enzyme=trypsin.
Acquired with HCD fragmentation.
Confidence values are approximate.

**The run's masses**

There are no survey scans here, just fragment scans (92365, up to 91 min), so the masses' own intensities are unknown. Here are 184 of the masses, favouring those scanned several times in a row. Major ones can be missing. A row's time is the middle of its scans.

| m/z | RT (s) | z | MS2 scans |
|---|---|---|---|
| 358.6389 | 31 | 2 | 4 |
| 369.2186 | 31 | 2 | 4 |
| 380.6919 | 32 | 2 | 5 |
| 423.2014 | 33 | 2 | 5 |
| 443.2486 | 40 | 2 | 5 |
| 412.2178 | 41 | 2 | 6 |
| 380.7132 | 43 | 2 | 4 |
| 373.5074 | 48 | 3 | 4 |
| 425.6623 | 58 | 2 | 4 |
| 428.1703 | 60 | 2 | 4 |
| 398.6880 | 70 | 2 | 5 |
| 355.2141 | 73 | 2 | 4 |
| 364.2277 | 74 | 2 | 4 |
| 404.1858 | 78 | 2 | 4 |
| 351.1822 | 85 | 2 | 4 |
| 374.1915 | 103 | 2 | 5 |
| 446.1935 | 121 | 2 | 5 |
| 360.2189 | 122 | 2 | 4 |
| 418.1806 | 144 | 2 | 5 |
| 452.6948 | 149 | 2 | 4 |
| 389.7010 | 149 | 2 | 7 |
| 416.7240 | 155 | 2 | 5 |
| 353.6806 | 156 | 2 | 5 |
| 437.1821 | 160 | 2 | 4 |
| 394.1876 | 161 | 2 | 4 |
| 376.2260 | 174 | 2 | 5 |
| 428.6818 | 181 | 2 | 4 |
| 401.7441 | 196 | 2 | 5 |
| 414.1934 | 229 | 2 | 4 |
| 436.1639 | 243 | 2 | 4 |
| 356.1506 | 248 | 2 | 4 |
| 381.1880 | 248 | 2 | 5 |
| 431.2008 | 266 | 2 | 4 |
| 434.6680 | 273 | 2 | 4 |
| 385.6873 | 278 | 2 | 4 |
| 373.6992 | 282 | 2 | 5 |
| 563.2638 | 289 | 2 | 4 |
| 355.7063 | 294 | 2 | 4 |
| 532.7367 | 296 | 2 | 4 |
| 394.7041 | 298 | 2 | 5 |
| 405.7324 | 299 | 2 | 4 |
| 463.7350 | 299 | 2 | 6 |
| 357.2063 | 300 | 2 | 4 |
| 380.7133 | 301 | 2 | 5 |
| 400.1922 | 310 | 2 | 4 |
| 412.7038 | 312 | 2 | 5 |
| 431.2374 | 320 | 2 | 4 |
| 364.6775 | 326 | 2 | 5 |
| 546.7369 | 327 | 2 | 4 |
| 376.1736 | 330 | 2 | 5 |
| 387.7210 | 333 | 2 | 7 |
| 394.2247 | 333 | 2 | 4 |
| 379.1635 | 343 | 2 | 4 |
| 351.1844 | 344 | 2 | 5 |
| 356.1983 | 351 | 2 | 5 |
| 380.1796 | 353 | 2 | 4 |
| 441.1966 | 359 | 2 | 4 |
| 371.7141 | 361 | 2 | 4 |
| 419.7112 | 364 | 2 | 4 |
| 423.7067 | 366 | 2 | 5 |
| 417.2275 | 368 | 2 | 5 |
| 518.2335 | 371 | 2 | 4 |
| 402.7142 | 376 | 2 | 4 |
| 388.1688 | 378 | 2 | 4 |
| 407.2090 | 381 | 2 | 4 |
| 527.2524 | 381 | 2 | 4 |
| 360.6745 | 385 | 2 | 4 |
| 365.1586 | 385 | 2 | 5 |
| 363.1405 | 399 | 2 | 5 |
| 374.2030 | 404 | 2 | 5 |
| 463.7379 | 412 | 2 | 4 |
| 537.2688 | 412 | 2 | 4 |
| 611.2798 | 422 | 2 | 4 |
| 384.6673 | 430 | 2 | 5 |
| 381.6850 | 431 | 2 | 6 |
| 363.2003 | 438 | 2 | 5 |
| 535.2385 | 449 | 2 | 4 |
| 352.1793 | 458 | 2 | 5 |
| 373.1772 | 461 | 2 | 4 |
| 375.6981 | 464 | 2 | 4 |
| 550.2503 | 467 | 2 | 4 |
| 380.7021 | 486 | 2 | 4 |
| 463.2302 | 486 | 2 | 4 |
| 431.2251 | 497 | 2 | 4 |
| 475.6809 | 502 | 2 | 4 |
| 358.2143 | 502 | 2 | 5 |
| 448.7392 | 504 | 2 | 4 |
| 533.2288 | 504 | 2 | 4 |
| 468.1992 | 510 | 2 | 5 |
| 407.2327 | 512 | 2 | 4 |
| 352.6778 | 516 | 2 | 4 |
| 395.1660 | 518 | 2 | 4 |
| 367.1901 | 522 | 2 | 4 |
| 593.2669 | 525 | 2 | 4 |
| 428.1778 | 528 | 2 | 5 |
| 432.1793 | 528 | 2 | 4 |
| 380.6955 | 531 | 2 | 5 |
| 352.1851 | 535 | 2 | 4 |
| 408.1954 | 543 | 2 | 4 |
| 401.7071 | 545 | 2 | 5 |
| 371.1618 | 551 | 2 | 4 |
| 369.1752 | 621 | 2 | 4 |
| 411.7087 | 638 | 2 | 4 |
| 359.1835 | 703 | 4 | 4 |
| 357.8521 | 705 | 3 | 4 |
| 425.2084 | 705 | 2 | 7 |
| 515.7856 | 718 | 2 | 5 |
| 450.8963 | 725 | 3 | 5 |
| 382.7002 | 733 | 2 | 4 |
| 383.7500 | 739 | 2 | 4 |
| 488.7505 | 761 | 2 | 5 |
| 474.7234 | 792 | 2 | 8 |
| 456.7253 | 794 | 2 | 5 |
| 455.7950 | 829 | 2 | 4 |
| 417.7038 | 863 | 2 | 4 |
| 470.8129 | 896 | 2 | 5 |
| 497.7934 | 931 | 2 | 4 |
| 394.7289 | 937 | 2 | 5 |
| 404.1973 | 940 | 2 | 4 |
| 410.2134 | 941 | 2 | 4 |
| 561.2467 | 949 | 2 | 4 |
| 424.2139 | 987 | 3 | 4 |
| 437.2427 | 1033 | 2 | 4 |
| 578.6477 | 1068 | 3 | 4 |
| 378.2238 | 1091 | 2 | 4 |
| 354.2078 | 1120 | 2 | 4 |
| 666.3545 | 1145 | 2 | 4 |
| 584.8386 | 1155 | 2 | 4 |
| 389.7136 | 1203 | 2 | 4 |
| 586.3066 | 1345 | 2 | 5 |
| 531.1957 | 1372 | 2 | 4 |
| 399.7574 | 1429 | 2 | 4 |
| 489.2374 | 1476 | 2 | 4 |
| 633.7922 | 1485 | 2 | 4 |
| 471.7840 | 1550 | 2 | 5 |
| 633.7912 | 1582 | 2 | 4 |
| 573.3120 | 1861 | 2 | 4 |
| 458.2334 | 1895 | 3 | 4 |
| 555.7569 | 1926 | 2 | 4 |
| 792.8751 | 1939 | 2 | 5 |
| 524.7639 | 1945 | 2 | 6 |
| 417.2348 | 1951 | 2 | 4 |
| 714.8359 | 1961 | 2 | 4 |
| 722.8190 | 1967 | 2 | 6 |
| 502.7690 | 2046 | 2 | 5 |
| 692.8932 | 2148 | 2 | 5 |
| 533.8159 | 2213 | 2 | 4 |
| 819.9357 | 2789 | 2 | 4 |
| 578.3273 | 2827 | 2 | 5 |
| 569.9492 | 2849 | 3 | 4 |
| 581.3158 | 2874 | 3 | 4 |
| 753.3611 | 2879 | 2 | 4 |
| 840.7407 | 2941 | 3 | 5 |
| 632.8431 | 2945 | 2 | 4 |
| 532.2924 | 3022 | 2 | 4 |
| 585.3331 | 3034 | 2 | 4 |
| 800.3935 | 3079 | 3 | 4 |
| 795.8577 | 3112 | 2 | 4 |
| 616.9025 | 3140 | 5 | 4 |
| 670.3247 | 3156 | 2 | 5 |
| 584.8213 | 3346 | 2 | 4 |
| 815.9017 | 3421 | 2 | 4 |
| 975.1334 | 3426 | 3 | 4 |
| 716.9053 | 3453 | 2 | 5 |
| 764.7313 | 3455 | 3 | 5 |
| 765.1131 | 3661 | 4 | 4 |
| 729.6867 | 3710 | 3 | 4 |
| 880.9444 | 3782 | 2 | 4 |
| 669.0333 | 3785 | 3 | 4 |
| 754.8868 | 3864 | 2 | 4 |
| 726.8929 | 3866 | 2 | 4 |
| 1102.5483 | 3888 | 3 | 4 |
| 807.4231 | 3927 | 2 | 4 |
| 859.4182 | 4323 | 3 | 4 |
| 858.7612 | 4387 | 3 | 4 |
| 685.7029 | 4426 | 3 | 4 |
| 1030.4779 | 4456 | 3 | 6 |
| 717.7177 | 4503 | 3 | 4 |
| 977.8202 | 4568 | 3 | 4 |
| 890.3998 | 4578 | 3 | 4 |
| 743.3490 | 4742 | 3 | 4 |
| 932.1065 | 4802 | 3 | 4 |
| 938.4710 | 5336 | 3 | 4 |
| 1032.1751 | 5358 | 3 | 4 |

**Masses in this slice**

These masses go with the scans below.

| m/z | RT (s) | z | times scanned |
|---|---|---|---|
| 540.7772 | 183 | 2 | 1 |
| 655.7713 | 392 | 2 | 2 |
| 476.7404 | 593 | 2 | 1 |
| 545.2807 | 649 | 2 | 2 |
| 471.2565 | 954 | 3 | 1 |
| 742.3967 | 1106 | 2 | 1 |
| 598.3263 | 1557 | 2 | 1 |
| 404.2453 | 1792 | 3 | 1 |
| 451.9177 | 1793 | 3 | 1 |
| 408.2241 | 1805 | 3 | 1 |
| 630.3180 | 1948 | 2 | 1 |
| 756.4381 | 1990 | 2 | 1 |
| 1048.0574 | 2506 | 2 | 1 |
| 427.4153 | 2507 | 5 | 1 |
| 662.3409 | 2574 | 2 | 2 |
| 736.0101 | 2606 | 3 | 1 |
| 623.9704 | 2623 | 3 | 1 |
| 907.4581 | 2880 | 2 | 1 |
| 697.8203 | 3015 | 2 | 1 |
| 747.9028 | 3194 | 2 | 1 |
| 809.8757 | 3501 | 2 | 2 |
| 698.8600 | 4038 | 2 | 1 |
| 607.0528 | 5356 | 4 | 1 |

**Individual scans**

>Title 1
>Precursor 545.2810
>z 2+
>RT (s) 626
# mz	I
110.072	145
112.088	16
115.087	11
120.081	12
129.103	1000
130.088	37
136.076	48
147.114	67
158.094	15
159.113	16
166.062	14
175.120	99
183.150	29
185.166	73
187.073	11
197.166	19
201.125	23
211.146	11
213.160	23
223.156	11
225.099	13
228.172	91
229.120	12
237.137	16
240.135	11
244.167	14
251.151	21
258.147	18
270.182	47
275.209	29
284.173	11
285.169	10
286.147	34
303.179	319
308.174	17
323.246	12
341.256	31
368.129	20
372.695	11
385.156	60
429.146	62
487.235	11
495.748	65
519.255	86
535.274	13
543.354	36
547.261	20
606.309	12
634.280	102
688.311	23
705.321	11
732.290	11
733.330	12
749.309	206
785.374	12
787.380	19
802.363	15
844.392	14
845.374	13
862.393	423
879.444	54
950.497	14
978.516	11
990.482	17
Fragment annotation: 175.120: y(1) | 303.179: y(2) | 519.255: y(4) | 634.280: y(5) | 749.309: y(6) | 862.393: y(7) | 990.482: y(8) | 495.748: y(8)^2 | 228.172: b(2) | 341.256: b(3) | 787.380: b(7) | 158.094: y(1)-NH3 | 285.169: y(2)-H2O | 732.290: y(6)-NH3 | 845.374: y(7)-NH3 | 487.235: y(8)-NH3^2 | 211.146: b(2)-NH3 | 323.246: b(3)-H2O | 201.125: int(ID-CO) | 229.120: int(ID) | 112.088: imm(R-NH3)
Candidates, best first:
1) VKIDDTDQR (very high)

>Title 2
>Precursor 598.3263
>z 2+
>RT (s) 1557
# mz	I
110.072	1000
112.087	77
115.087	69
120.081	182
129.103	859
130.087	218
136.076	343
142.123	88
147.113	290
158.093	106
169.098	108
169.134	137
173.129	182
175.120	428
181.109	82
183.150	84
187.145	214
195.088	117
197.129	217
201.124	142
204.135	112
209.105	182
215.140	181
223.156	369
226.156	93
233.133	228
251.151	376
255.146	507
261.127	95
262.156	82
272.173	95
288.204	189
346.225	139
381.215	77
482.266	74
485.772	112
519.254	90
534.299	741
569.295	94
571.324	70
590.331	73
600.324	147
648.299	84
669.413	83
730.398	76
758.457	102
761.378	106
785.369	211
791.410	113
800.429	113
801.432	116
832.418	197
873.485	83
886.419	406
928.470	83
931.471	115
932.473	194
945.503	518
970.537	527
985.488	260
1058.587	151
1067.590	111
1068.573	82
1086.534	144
Fragment annotation: 175.120: y(1) | 519.254: y(5) | 648.299: y(6) | 761.378: y(7) | 832.418: y(8) | 945.503: y(9) | 1058.587: y(10) | 251.151: b(2) | 158.093: y(1)-NH3 | 928.470: y(9)-NH3 | 346.225: b(3)-H2O | 223.156: a(2) | 110.072: imm(H) | 112.087: imm(R-NH3)
Candidates, best first:
1) HLLALEGAESR (very high)

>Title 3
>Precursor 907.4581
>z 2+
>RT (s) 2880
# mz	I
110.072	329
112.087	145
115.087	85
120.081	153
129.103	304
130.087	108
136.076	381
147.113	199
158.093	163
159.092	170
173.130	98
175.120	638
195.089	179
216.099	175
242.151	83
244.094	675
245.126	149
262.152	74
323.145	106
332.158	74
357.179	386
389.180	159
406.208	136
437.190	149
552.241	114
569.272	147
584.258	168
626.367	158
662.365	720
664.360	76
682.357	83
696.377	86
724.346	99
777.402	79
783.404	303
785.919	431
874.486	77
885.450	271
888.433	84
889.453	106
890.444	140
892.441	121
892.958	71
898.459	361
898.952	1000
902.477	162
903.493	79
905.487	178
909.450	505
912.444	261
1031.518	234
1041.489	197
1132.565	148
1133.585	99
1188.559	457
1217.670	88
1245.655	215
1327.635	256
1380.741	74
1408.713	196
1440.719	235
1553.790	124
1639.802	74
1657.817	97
Fragment annotation: 175.120: y(1) | 262.152: y(2) | 406.208: y(4) | 569.272: y(5) | 682.357: y(6) | 783.404: y(7) | 912.444: y(8) | 1041.489: y(9) | 1188.559: y(10) | 785.919: y(13)^2 | 244.094: b(2) | 357.179: b(3) | 626.367: b(5) | 902.477: b(7) | 1031.518: b(8) | 1132.565: b(9) | 1245.655: b(10) | 1408.713: b(11) | 1639.802: b(14) | 158.093: y(1)-NH3 | 245.126: y(2)-NH3 | 332.158: y(3)-NH3 | 389.180: y(4)-NH3 | 552.241: y(5)-NH3 | 1327.635: y(11)-NH3 | 1440.719: y(12)-NH3 | 1553.790: y(13)-NH3 | 777.402: y(13)-NH3^2 | 885.450: b(7)-NH3 | 216.099: a(2) | 874.486: a(7) | 898.459: parent-H2O^2 | 898.952: parent-NH3^2 | 112.087: imm(R-NH3) | 120.081: imm(F) | 136.076: imm(Y)
Candidates, best first:
1) NEIIRFEETLYGSSR (very high)

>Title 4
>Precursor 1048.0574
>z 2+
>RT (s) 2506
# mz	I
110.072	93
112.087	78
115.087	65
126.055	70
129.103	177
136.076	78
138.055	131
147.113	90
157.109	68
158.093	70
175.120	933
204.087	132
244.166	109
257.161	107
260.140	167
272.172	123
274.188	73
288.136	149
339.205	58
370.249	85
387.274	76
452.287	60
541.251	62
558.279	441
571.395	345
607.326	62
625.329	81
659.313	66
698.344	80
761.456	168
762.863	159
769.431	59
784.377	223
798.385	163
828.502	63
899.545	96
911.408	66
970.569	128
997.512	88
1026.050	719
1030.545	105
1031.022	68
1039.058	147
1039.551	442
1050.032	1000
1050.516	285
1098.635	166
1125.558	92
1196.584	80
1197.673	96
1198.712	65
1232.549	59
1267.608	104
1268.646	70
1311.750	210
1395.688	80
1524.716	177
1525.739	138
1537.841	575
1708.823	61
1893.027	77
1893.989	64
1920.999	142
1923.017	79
Fragment annotation: 175.120: y(1) | 274.188: y(2) | 387.274: y(3) | 571.395: y(5) | 828.502: y(7) | 899.545: y(8) | 970.569: y(9) | 1098.635: y(10) | 1197.673: y(11) | 1311.750: y(12) | 1537.841: y(14) | 769.431: y(14)^2 | 997.512: y(18)^2 | 288.136: b(2) | 558.279: b(5) | 784.377: b(7) | 1125.558: b(10) | 1196.584: b(11) | 1267.608: b(12) | 1395.688: b(13) | 698.344: b(13)^2 | 1524.716: b(14) | 762.863: b(14)^2 | 798.385: b(15)^2 | 1708.823: b(16) | 1920.999: b(18) | 157.109: y(1)-H2O | 158.093: y(1)-NH3 | 257.161: y(2)-NH3 | 370.249: y(3)-NH3 | 541.251: b(5)-NH3 | 260.140: a(2) | 1039.058: parent-H2O^2 | 1039.551: parent-NH3^2 | 112.087: imm(R-NH3)
Candidates, best first:
1) TWGGRPENVQAAQEALLVR (very high)

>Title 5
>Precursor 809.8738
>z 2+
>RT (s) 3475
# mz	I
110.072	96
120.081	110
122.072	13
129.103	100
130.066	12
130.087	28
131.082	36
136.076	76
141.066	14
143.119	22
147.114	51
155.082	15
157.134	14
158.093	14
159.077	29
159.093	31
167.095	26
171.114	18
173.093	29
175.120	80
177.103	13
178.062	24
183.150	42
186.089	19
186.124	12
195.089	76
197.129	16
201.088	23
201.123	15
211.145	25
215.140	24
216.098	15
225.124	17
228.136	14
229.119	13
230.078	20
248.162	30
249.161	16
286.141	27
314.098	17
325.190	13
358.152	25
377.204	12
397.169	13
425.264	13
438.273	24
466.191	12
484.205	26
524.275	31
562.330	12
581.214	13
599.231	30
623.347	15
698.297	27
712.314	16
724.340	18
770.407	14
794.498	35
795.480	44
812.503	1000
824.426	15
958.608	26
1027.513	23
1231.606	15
Fragment annotation: 147.114: y(1) | 248.162: y(2) | 377.204: y(3) | 524.275: y(4) | 623.347: y(5) | 770.407: y(6) | 1027.513: y(8) | 1231.606: y(10) | 159.077: b(2) | 129.103: y(1)-H2O | 130.087: y(1)-NH3 | 141.066: b(2)-H2O | 131.082: a(2) | 120.081: imm(F)
Candidates, best first:
1) SANDGFEQFVFETK (high)

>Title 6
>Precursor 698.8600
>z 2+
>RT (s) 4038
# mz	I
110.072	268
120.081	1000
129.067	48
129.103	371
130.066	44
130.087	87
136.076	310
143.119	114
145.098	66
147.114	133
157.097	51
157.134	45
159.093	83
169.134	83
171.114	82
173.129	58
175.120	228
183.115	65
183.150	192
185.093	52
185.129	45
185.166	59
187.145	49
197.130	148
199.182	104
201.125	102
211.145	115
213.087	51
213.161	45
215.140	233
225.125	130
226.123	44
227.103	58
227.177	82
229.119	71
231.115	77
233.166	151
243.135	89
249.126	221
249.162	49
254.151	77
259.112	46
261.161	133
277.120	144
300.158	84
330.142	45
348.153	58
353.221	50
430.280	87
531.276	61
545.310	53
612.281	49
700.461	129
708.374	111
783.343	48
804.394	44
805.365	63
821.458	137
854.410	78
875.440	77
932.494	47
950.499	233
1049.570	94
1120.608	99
Fragment annotation: 175.120: y(1) | 430.280: y(4) | 545.310: y(5) | 708.374: y(6) | 821.458: y(7) | 950.499: y(8) | 1049.570: y(9) | 1120.608: y(10) | 277.120: b(2) | 932.494: y(8)-H2O | 259.112: b(2)-H2O | 249.126: a(2) | 300.158: int(AVE) | 120.081: imm(F) | 136.076: imm(Y)
Candidates, best first:
1) EFAVELYDALAR (very high)

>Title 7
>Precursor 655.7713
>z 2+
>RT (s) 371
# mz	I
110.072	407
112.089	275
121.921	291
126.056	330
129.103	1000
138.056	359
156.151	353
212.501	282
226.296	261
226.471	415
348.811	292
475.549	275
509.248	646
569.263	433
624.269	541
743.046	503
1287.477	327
Fragment annotation: nothing assigned
Candidates, best first: not identified

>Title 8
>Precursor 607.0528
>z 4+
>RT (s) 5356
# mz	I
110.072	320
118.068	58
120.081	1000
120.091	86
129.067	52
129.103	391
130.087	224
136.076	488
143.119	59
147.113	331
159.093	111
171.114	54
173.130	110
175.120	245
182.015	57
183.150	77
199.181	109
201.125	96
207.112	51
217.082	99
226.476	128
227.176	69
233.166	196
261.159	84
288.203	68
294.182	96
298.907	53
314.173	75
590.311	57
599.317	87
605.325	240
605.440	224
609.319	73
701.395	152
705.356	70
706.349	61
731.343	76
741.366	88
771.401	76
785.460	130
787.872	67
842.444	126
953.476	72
Fragment annotation: nothing assigned
Candidates, best first: not identified

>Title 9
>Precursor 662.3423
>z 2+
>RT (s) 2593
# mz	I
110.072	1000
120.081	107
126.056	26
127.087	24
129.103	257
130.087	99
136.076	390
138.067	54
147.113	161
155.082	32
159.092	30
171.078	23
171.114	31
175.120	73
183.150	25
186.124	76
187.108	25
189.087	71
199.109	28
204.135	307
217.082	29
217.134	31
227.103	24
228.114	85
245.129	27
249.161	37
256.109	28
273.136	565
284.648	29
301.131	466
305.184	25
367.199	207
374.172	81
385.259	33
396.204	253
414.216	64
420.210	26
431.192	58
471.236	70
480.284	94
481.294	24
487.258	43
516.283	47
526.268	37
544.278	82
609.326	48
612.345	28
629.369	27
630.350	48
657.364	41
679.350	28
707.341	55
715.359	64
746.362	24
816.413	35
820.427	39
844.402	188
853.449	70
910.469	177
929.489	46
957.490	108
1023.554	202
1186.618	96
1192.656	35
Fragment annotation: 147.113: y(1) | 204.135: y(2) | 367.199: y(3) | 480.284: y(4) | 609.326: y(5) | 853.449: y(7) | 910.469: y(8) | 1023.554: y(9) | 1186.618: y(10) | 301.131: b(2) | 414.216: b(3) | 471.236: b(4) | 284.648: b(5)^2 | 715.359: b(6) | 844.402: b(7) | 957.490: b(8) | 129.103: y(1)-H2O | 130.087: y(1)-NH3 | 186.124: y(2)-H2O | 187.108: y(2)-NH3 | 396.204: b(3)-H2O | 273.136: a(2) | 929.489: a(8) | 127.087: int(GP-CO) | 155.082: int(GP) | 171.114: int(LG) | 217.134: int(PF-CO) | 245.129: int(PF) | 374.172: int(PFE) | 431.192: int(GPFE) | 487.258: int(PFEL) | 707.341: int(PFELYG) | 110.072: imm(H) | 120.081: imm(F) | 136.076: imm(Y)
Candidates, best first:
1) HYLGPFELYGK (very high)

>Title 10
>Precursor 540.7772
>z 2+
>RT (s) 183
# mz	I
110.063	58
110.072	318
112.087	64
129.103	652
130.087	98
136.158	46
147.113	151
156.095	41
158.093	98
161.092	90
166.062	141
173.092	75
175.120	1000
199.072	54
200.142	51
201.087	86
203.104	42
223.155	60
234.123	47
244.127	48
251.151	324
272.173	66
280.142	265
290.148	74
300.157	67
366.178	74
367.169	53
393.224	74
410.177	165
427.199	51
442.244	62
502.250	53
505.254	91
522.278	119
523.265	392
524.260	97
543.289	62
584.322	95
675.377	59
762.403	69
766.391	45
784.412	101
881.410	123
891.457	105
Fragment annotation: nothing assigned
Candidates, best first: not identified

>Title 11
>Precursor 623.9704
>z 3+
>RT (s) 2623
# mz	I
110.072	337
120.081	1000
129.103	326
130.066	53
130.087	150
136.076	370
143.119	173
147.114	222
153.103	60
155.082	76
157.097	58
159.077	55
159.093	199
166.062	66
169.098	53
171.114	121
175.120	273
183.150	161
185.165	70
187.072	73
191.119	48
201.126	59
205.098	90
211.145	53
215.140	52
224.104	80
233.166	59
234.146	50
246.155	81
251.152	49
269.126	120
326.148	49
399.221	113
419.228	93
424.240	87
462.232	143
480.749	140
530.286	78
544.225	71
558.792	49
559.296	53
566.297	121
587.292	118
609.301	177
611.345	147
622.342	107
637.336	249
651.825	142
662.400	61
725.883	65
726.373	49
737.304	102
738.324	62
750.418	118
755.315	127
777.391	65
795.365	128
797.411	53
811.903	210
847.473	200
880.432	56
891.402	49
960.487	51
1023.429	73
Fragment annotation: 147.114: y(1) | 234.146: y(2) | 419.228: y(4) | 566.297: y(5) | 637.336: y(6) | 750.418: y(7) | 847.473: y(8) | 424.240: y(8)^2 | 544.225: b(7) | 755.315: b(10) | 1023.429: b(13) | 129.103: y(1)-H2O | 130.087: y(1)-NH3 | 777.391: y(17)-H2O^2 | 224.104: b(3)-H2O | 737.304: b(10)-H2O | 157.097: a(2) | 269.126: int(PGN) | 326.148: int(GPGN) | 120.081: imm(F)
Candidates, best first:
1) SPGGMGGPGGPGNPLAFGQSK (high)

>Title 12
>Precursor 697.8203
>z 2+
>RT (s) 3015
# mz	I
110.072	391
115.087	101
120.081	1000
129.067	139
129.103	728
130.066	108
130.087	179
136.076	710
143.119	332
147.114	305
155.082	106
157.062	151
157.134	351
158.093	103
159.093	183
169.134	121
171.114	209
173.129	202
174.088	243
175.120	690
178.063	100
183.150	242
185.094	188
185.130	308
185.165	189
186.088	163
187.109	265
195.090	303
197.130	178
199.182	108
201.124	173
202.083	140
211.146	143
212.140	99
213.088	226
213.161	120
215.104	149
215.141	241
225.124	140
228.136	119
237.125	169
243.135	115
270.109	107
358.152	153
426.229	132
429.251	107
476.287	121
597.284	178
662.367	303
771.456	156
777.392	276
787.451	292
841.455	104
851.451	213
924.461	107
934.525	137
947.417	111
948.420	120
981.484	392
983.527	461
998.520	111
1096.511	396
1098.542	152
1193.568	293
Fragment annotation: 175.120: y(1) | 476.287: y(4) | 662.367: y(5) | 777.392: y(6) | 924.461: y(7) | 981.484: y(8) | 1096.511: y(9) | 1193.568: y(10) | 597.284: y(10)^2 | 202.083: b(2) | 158.093: y(1)-NH3 | 174.088: a(2) | 270.109: int(PDG) | 120.081: imm(F) | 159.093: imm(W)
Candidates, best first:
1) NSPDGFDWSTIR (very high)

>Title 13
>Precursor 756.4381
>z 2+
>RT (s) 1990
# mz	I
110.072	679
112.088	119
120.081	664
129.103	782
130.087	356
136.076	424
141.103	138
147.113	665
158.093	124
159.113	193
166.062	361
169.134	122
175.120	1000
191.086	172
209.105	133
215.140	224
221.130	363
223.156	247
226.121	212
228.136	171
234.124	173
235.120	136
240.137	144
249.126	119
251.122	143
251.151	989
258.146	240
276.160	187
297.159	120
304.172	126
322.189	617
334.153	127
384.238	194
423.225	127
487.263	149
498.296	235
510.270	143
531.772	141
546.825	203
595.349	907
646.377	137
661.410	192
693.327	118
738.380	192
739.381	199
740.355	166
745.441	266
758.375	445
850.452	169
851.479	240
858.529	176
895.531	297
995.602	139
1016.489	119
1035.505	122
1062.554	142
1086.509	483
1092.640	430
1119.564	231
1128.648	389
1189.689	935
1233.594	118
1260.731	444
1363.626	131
Fragment annotation: 175.120: y(1) | 646.377: y(5) | 745.441: y(6) | 858.529: y(7) | 498.296: y(8)^2 | 1092.640: y(9) | 546.825: y(9)^2 | 1189.689: y(10) | 595.349: y(10)^2 | 1260.731: y(11) | 251.151: b(2) | 322.189: b(3) | 158.093: y(1)-NH3 | 223.156: a(2) | 209.105: int(HA) | 235.120: int(PH) | 110.072: imm(H) | 112.088: imm(R-NH3)
Candidates, best first:
1) IHAPPHIVWSVVR via the M+1 peak (high)

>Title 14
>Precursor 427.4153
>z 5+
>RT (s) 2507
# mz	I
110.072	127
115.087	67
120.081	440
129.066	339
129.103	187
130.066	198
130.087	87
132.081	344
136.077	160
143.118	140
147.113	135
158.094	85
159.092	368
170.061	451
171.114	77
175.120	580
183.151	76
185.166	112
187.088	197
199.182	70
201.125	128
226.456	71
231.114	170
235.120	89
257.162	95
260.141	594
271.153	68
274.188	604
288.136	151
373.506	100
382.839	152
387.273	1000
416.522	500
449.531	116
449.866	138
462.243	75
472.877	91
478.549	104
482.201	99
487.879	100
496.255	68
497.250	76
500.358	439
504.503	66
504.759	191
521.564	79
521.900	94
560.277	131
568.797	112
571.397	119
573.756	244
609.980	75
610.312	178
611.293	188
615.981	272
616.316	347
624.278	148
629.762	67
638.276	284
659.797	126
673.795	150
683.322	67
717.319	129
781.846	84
Fragment annotation: 175.120: y(1) | 274.188: y(2) | 387.273: y(3) | 500.358: y(4) | 571.397: y(5) | 504.759: y(9)^2 | 568.797: y(10)^2 | 615.981: y(17)^3 | 288.136: b(2) | 781.846: b(14)^2 | 158.094: y(1)-NH3 | 257.162: y(2)-NH3 | 496.255: y(9)-NH3^2 | 560.277: y(10)-NH3^2 | 260.141: a(2) | 271.153: int(GGR) | 497.250: int(RPEN) | 159.092: imm(W) | 616.316: y(17)^3+i
Candidates, best first:
1) TWGGRPENVQAAQEALLVR, carrying a calcium ion in place of two protons (+37.947 Da) at an undetermined site (low)

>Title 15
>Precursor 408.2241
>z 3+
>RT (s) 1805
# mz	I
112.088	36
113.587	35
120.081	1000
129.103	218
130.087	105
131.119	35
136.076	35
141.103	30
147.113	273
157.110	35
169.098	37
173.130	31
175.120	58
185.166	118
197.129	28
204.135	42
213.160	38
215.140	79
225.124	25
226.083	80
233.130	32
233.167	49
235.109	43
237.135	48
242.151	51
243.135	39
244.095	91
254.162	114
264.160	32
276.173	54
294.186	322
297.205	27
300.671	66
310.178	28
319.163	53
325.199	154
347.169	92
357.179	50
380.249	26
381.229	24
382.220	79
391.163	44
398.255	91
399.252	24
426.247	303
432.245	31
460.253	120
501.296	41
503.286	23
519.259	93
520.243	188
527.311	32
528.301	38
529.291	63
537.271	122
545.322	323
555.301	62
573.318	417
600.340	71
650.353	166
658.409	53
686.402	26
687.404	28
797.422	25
Fragment annotation: 147.113: y(1) | 294.186: y(2) | 537.271: y(4) | 650.353: y(5) | 797.422: y(6) | 254.162: b(2) | 325.199: b(3) | 426.247: b(4) | 573.318: b(5) | 686.402: b(6) | 129.103: y(1)-H2O | 130.087: y(1)-NH3 | 276.173: y(2)-H2O | 519.259: y(4)-H2O | 520.243: y(4)-NH3 | 237.135: b(2)-NH3 | 555.301: b(5)-H2O | 297.205: a(3) | 398.255: a(4) | 545.322: a(5) | 658.409: a(6) | 141.103: int(PA-CO) | 169.098: int(PA) | 242.151: int(LQ) | 244.095: int(QD) | 357.179: int(LQD) | 391.163: int(QDF) | 112.088: imm(R-NH3) | 120.081: imm(F)
Candidates, best first:
1) RPATFLQDFK (very high)

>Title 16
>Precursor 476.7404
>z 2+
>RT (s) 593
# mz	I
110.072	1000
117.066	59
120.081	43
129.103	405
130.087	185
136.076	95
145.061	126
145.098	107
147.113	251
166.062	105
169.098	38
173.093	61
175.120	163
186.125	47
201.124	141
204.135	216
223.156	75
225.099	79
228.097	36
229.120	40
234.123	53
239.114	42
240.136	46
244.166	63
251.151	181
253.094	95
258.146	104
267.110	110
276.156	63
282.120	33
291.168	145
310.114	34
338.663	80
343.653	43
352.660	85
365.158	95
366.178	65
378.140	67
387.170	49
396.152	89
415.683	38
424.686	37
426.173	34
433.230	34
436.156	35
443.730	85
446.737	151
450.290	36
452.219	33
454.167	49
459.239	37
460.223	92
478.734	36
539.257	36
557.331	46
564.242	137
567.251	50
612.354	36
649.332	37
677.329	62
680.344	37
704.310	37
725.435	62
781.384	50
Fragment annotation: 147.113: y(1) | 276.156: y(2) | 557.331: y(5) | 267.110: b(2) | 396.152: b(3) | 564.242: b(5) | 677.329: b(6) | 129.103: y(1)-H2O | 130.087: y(1)-NH3 | 258.146: y(2)-H2O | 378.140: b(3)-H2O | 239.114: a(2) | 649.332: a(6) | 110.072: imm(H)
Candidates, best first:
1) HEEPAIEK (very high)

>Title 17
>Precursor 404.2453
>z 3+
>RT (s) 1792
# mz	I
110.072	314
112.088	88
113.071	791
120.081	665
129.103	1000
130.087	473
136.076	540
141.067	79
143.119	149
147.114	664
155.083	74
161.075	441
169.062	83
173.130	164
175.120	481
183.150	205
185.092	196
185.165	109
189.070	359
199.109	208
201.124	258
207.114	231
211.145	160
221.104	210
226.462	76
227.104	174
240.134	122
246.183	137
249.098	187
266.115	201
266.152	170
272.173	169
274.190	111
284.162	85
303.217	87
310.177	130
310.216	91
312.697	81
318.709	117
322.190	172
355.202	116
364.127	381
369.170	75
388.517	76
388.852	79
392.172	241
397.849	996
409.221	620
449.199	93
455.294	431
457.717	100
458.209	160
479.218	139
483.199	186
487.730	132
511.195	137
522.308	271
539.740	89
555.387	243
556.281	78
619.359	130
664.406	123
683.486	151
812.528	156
Fragment annotation: 147.114: y(1) | 246.183: y(2) | 173.130: y(3)^2 | 555.387: y(5) | 683.486: y(6) | 812.528: y(7) | 455.294: y(8)^2 | 189.070: b(2) | 129.103: y(1)-H2O | 130.087: y(1)-NH3 | 161.075: a(2) | 310.216: int(PIV) | 355.202: int(PEK) | 664.406: int(PEKPIV)
Candidates, best first:
1) GMLPEKPIVVK (very high)

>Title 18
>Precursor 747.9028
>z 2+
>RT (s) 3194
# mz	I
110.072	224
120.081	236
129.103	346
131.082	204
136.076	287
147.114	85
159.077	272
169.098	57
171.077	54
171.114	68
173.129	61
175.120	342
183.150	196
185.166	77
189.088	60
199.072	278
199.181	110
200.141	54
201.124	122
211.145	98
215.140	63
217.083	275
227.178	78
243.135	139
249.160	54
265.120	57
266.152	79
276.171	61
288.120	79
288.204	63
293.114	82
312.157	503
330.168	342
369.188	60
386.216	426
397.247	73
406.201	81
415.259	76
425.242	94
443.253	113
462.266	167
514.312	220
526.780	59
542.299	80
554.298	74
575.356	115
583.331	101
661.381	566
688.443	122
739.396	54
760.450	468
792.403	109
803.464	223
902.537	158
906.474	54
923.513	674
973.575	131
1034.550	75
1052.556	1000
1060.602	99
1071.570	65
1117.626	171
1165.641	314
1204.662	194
Fragment annotation: 175.120: y(1) | 386.216: y(3) | 514.312: y(4) | 661.381: y(5) | 760.450: y(6) | 923.513: y(7) | 1052.556: y(8) | 526.780: y(8)^2 | 1165.641: y(9) | 217.083: b(2) | 330.168: b(3) | 443.253: b(4) | 369.188: y(3)-NH3 | 1034.550: y(8)-H2O | 199.072: b(2)-H2O | 312.157: b(3)-H2O | 425.242: b(4)-H2O | 189.088: a(2) | 415.259: a(4) | 739.396: parent-NH3^2 | 173.129: int(SL-CO) | 199.181: int(LI-CO) | 201.124: int(SL) | 215.140: int(IE-CO) | 227.178: int(LI) | 243.135: int(IE) | 265.120: int(EY-CO) | 276.171: int(FK) | 293.114: int(EY) | 406.201: int(IEY) | 120.081: imm(F) | 136.076: imm(Y)
Candidates, best first:
1) ESLIEYVFKPNR (very high)
Likely interfering peptide: SAESGSAVDIISSLR (2+, m/z 746.38): 159.077: b(2) | 288.120: b(3) | 288.204: y(2) | 462.266: y(4) | 575.356: y(5) | 688.443: y(6) | 803.464: y(7) | 902.537: y(8) | 973.575: y(9) | 1060.602: y(10) | 1117.626: y(11) | 1204.662: y(12)

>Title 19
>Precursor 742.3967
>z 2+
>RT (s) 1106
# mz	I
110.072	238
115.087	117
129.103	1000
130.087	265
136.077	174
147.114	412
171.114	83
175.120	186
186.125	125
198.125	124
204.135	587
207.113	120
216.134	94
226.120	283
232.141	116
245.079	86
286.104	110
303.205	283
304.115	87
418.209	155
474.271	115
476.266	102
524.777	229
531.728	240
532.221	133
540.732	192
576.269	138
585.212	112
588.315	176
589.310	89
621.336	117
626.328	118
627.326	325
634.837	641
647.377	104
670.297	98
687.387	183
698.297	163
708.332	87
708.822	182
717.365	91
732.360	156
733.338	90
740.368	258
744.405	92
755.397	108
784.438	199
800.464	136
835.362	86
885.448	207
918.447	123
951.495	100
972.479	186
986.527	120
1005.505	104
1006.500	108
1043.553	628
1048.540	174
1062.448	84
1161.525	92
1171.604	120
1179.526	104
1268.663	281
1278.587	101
Fragment annotation: 175.120: y(1) | 232.141: y(2) | 418.209: y(4) | 588.315: y(6) | 687.387: y(7) | 800.464: y(8) | 986.527: y(10) | 1043.553: y(11) | 1171.604: y(12) | 1268.663: y(13) | 634.837: y(13)^2 | 216.134: b(2) | 626.328: y(13)-NH3^2 | 198.125: b(2)-H2O
Candidates, best first:
1) SKPQGGEIVAVGEGR (very high)

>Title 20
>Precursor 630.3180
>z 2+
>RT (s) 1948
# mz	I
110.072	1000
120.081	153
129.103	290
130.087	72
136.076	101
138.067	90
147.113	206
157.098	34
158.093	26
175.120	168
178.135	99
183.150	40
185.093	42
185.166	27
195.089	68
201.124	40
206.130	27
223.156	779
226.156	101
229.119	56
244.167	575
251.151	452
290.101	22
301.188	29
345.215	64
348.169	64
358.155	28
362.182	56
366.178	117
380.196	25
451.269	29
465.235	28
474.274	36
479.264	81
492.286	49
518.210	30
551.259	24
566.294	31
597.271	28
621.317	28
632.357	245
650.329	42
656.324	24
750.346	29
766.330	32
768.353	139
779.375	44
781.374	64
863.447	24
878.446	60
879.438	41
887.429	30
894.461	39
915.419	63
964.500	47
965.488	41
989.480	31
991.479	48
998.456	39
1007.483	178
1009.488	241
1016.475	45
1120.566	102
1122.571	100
Fragment annotation: 147.113: y(1) | 244.167: y(2) | 345.215: y(3) | 492.286: y(4) | 781.374: y(7) | 894.461: y(8) | 1009.488: y(9) | 1122.571: y(10) | 251.151: b(2) | 366.178: b(3) | 479.264: b(4) | 566.294: b(5) | 768.353: b(7) | 915.419: b(8) | 1016.475: b(9) | 129.103: y(1)-H2O | 130.087: y(1)-NH3 | 226.156: y(2)-H2O | 474.274: y(4)-H2O | 991.479: y(9)-H2O | 348.169: b(3)-H2O | 750.346: b(7)-H2O | 998.456: b(9)-H2O | 223.156: a(2) | 451.269: a(4) | 887.429: a(8) | 621.317: parent-H2O^2 | 201.124: int(IS) | 229.119: int(ID) | 290.101: int(SSD) | 110.072: imm(H) | 120.081: imm(F)
Candidates, best first:
1) HIDISSDFTPK (very high)
Likely interfering peptide: HLEVEVGGFDR (2+, m/z 629.32): 175.120: y(1) | 380.196: b(3) | 551.259: y(5) | 650.329: y(6) | 779.375: y(7) | 878.446: y(8) | 1007.483: y(9) | 1120.566: y(10)

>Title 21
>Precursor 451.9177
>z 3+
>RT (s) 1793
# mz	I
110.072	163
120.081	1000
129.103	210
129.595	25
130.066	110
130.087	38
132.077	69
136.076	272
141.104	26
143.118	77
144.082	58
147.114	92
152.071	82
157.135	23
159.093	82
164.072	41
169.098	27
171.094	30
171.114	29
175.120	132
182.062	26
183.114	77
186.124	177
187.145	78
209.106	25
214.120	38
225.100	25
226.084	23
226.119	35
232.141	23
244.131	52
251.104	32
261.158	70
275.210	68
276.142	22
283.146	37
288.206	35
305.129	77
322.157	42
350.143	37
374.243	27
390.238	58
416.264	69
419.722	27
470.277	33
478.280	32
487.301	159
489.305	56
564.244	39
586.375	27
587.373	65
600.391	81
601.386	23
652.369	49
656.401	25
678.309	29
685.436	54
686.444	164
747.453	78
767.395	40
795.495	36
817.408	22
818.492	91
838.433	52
Fragment annotation: 175.120: y(1) | 288.206: y(2) | 416.264: y(3) | 487.301: y(4) | 600.391: y(5) | 747.453: y(6) | 818.492: y(7) | 478.280: y(8)^2 | 470.277: y(4)-NH3 | 225.100: b(2)-H2O | 226.084: b(2)-NH3 | 110.072: imm(H) | 120.081: imm(F)
Candidates, best first:
1) NQGVHAFIAQIR (very high)

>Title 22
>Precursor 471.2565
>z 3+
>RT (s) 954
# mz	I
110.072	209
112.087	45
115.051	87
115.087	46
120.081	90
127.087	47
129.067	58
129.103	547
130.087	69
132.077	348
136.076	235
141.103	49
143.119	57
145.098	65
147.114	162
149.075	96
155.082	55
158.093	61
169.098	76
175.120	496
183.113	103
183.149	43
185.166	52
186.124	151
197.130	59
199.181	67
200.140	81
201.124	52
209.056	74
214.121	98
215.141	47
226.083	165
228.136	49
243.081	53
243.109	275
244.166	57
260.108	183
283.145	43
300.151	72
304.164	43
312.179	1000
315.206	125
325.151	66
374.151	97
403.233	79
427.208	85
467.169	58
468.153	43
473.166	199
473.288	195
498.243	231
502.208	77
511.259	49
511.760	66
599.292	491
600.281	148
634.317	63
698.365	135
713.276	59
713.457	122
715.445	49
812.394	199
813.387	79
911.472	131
Fragment annotation: 175.120: y(1) | 312.179: y(2) | 427.208: y(3) | 498.243: y(4) | 599.292: y(5) | 300.151: y(5)^2 | 158.093: y(1)-NH3 | 110.072: imm(H) | 112.087: imm(R-NH3)
Candidates, best first:
1) NKMLVNITADHR (low)

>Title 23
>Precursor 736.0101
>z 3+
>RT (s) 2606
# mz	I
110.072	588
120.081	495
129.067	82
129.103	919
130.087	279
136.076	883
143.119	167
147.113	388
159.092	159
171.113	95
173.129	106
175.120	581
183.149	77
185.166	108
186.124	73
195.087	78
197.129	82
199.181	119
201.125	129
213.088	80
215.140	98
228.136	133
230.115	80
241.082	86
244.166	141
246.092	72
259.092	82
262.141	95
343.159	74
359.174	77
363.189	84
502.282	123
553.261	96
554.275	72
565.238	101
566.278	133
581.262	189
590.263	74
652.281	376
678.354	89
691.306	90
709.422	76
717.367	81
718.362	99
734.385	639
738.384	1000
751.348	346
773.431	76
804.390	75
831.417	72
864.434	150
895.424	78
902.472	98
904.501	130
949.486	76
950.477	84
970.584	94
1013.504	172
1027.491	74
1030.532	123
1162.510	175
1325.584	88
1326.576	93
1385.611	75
Fragment annotation: 147.113: y(1) | 262.141: y(2) | 363.189: y(3) | 652.281: y(6) | 751.348: y(7) | 864.434: y(8) | 1027.491: y(9) | 1385.611: y(13) | 949.486: b(9) | 590.263: b(11)^2 | 129.103: y(1)-H2O | 130.087: y(1)-NH3 | 241.082: b(2)-NH3 | 553.261: b(5)-H2O | 691.306: b(6)-NH3 | 804.390: b(7)-NH3 | 1162.510: b(11)-NH3 | 581.262: b(11)-H2O^2 | 1325.584: b(12)-NH3 | 230.115: a(2) | 110.072: imm(H) | 136.076: imm(Y) | 1326.576: b(12)-NH3+i
Candidates, best first:
1) QEALEHLGADDYLVSSDTDK (very high)

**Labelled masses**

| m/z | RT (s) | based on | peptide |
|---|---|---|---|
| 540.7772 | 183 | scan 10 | unassigned |
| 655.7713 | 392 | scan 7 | unassigned |
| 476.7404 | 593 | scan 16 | HEEPAIEK |
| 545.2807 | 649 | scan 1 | VKIDDTDQR |
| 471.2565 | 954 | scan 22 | NKMLVNITADHR (uncertain) |
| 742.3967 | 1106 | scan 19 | SKPQGGEIVAVGEGR |
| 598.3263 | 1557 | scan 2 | HLLALEGAESR |
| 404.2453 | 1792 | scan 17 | GMLPEKPIVVK |
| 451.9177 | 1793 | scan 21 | NQGVHAFIAQIR |
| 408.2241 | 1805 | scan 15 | RPATFLQDFK |
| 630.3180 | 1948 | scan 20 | HIDISSDFTPK |
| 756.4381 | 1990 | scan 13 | IHAPPHIVWSVVR via the M+1 peak |
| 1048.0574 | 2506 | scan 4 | TWGGRPENVQAAQEALLVR |
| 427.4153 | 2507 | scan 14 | TWGGRPENVQAAQEALLVR, carrying a calcium ion in place of two protons (+37.947 Da) at an undetermined site (only a guess) |
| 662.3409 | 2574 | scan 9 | HYLGPFELYGK |
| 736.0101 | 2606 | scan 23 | QEALEHLGADDYLVSSDTDK |
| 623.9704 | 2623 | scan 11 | SPGGMGGPGGPGNPLAFGQSK |
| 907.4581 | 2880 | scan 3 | NEIIRFEETLYGSSR |
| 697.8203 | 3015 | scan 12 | NSPDGFDWSTIR |
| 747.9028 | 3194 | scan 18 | ESLIEYVFKPNR |
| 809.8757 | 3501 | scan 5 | SANDGFEQFVFETK |
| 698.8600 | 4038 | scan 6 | EFAVELYDALAR |
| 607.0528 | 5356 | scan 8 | unassigned |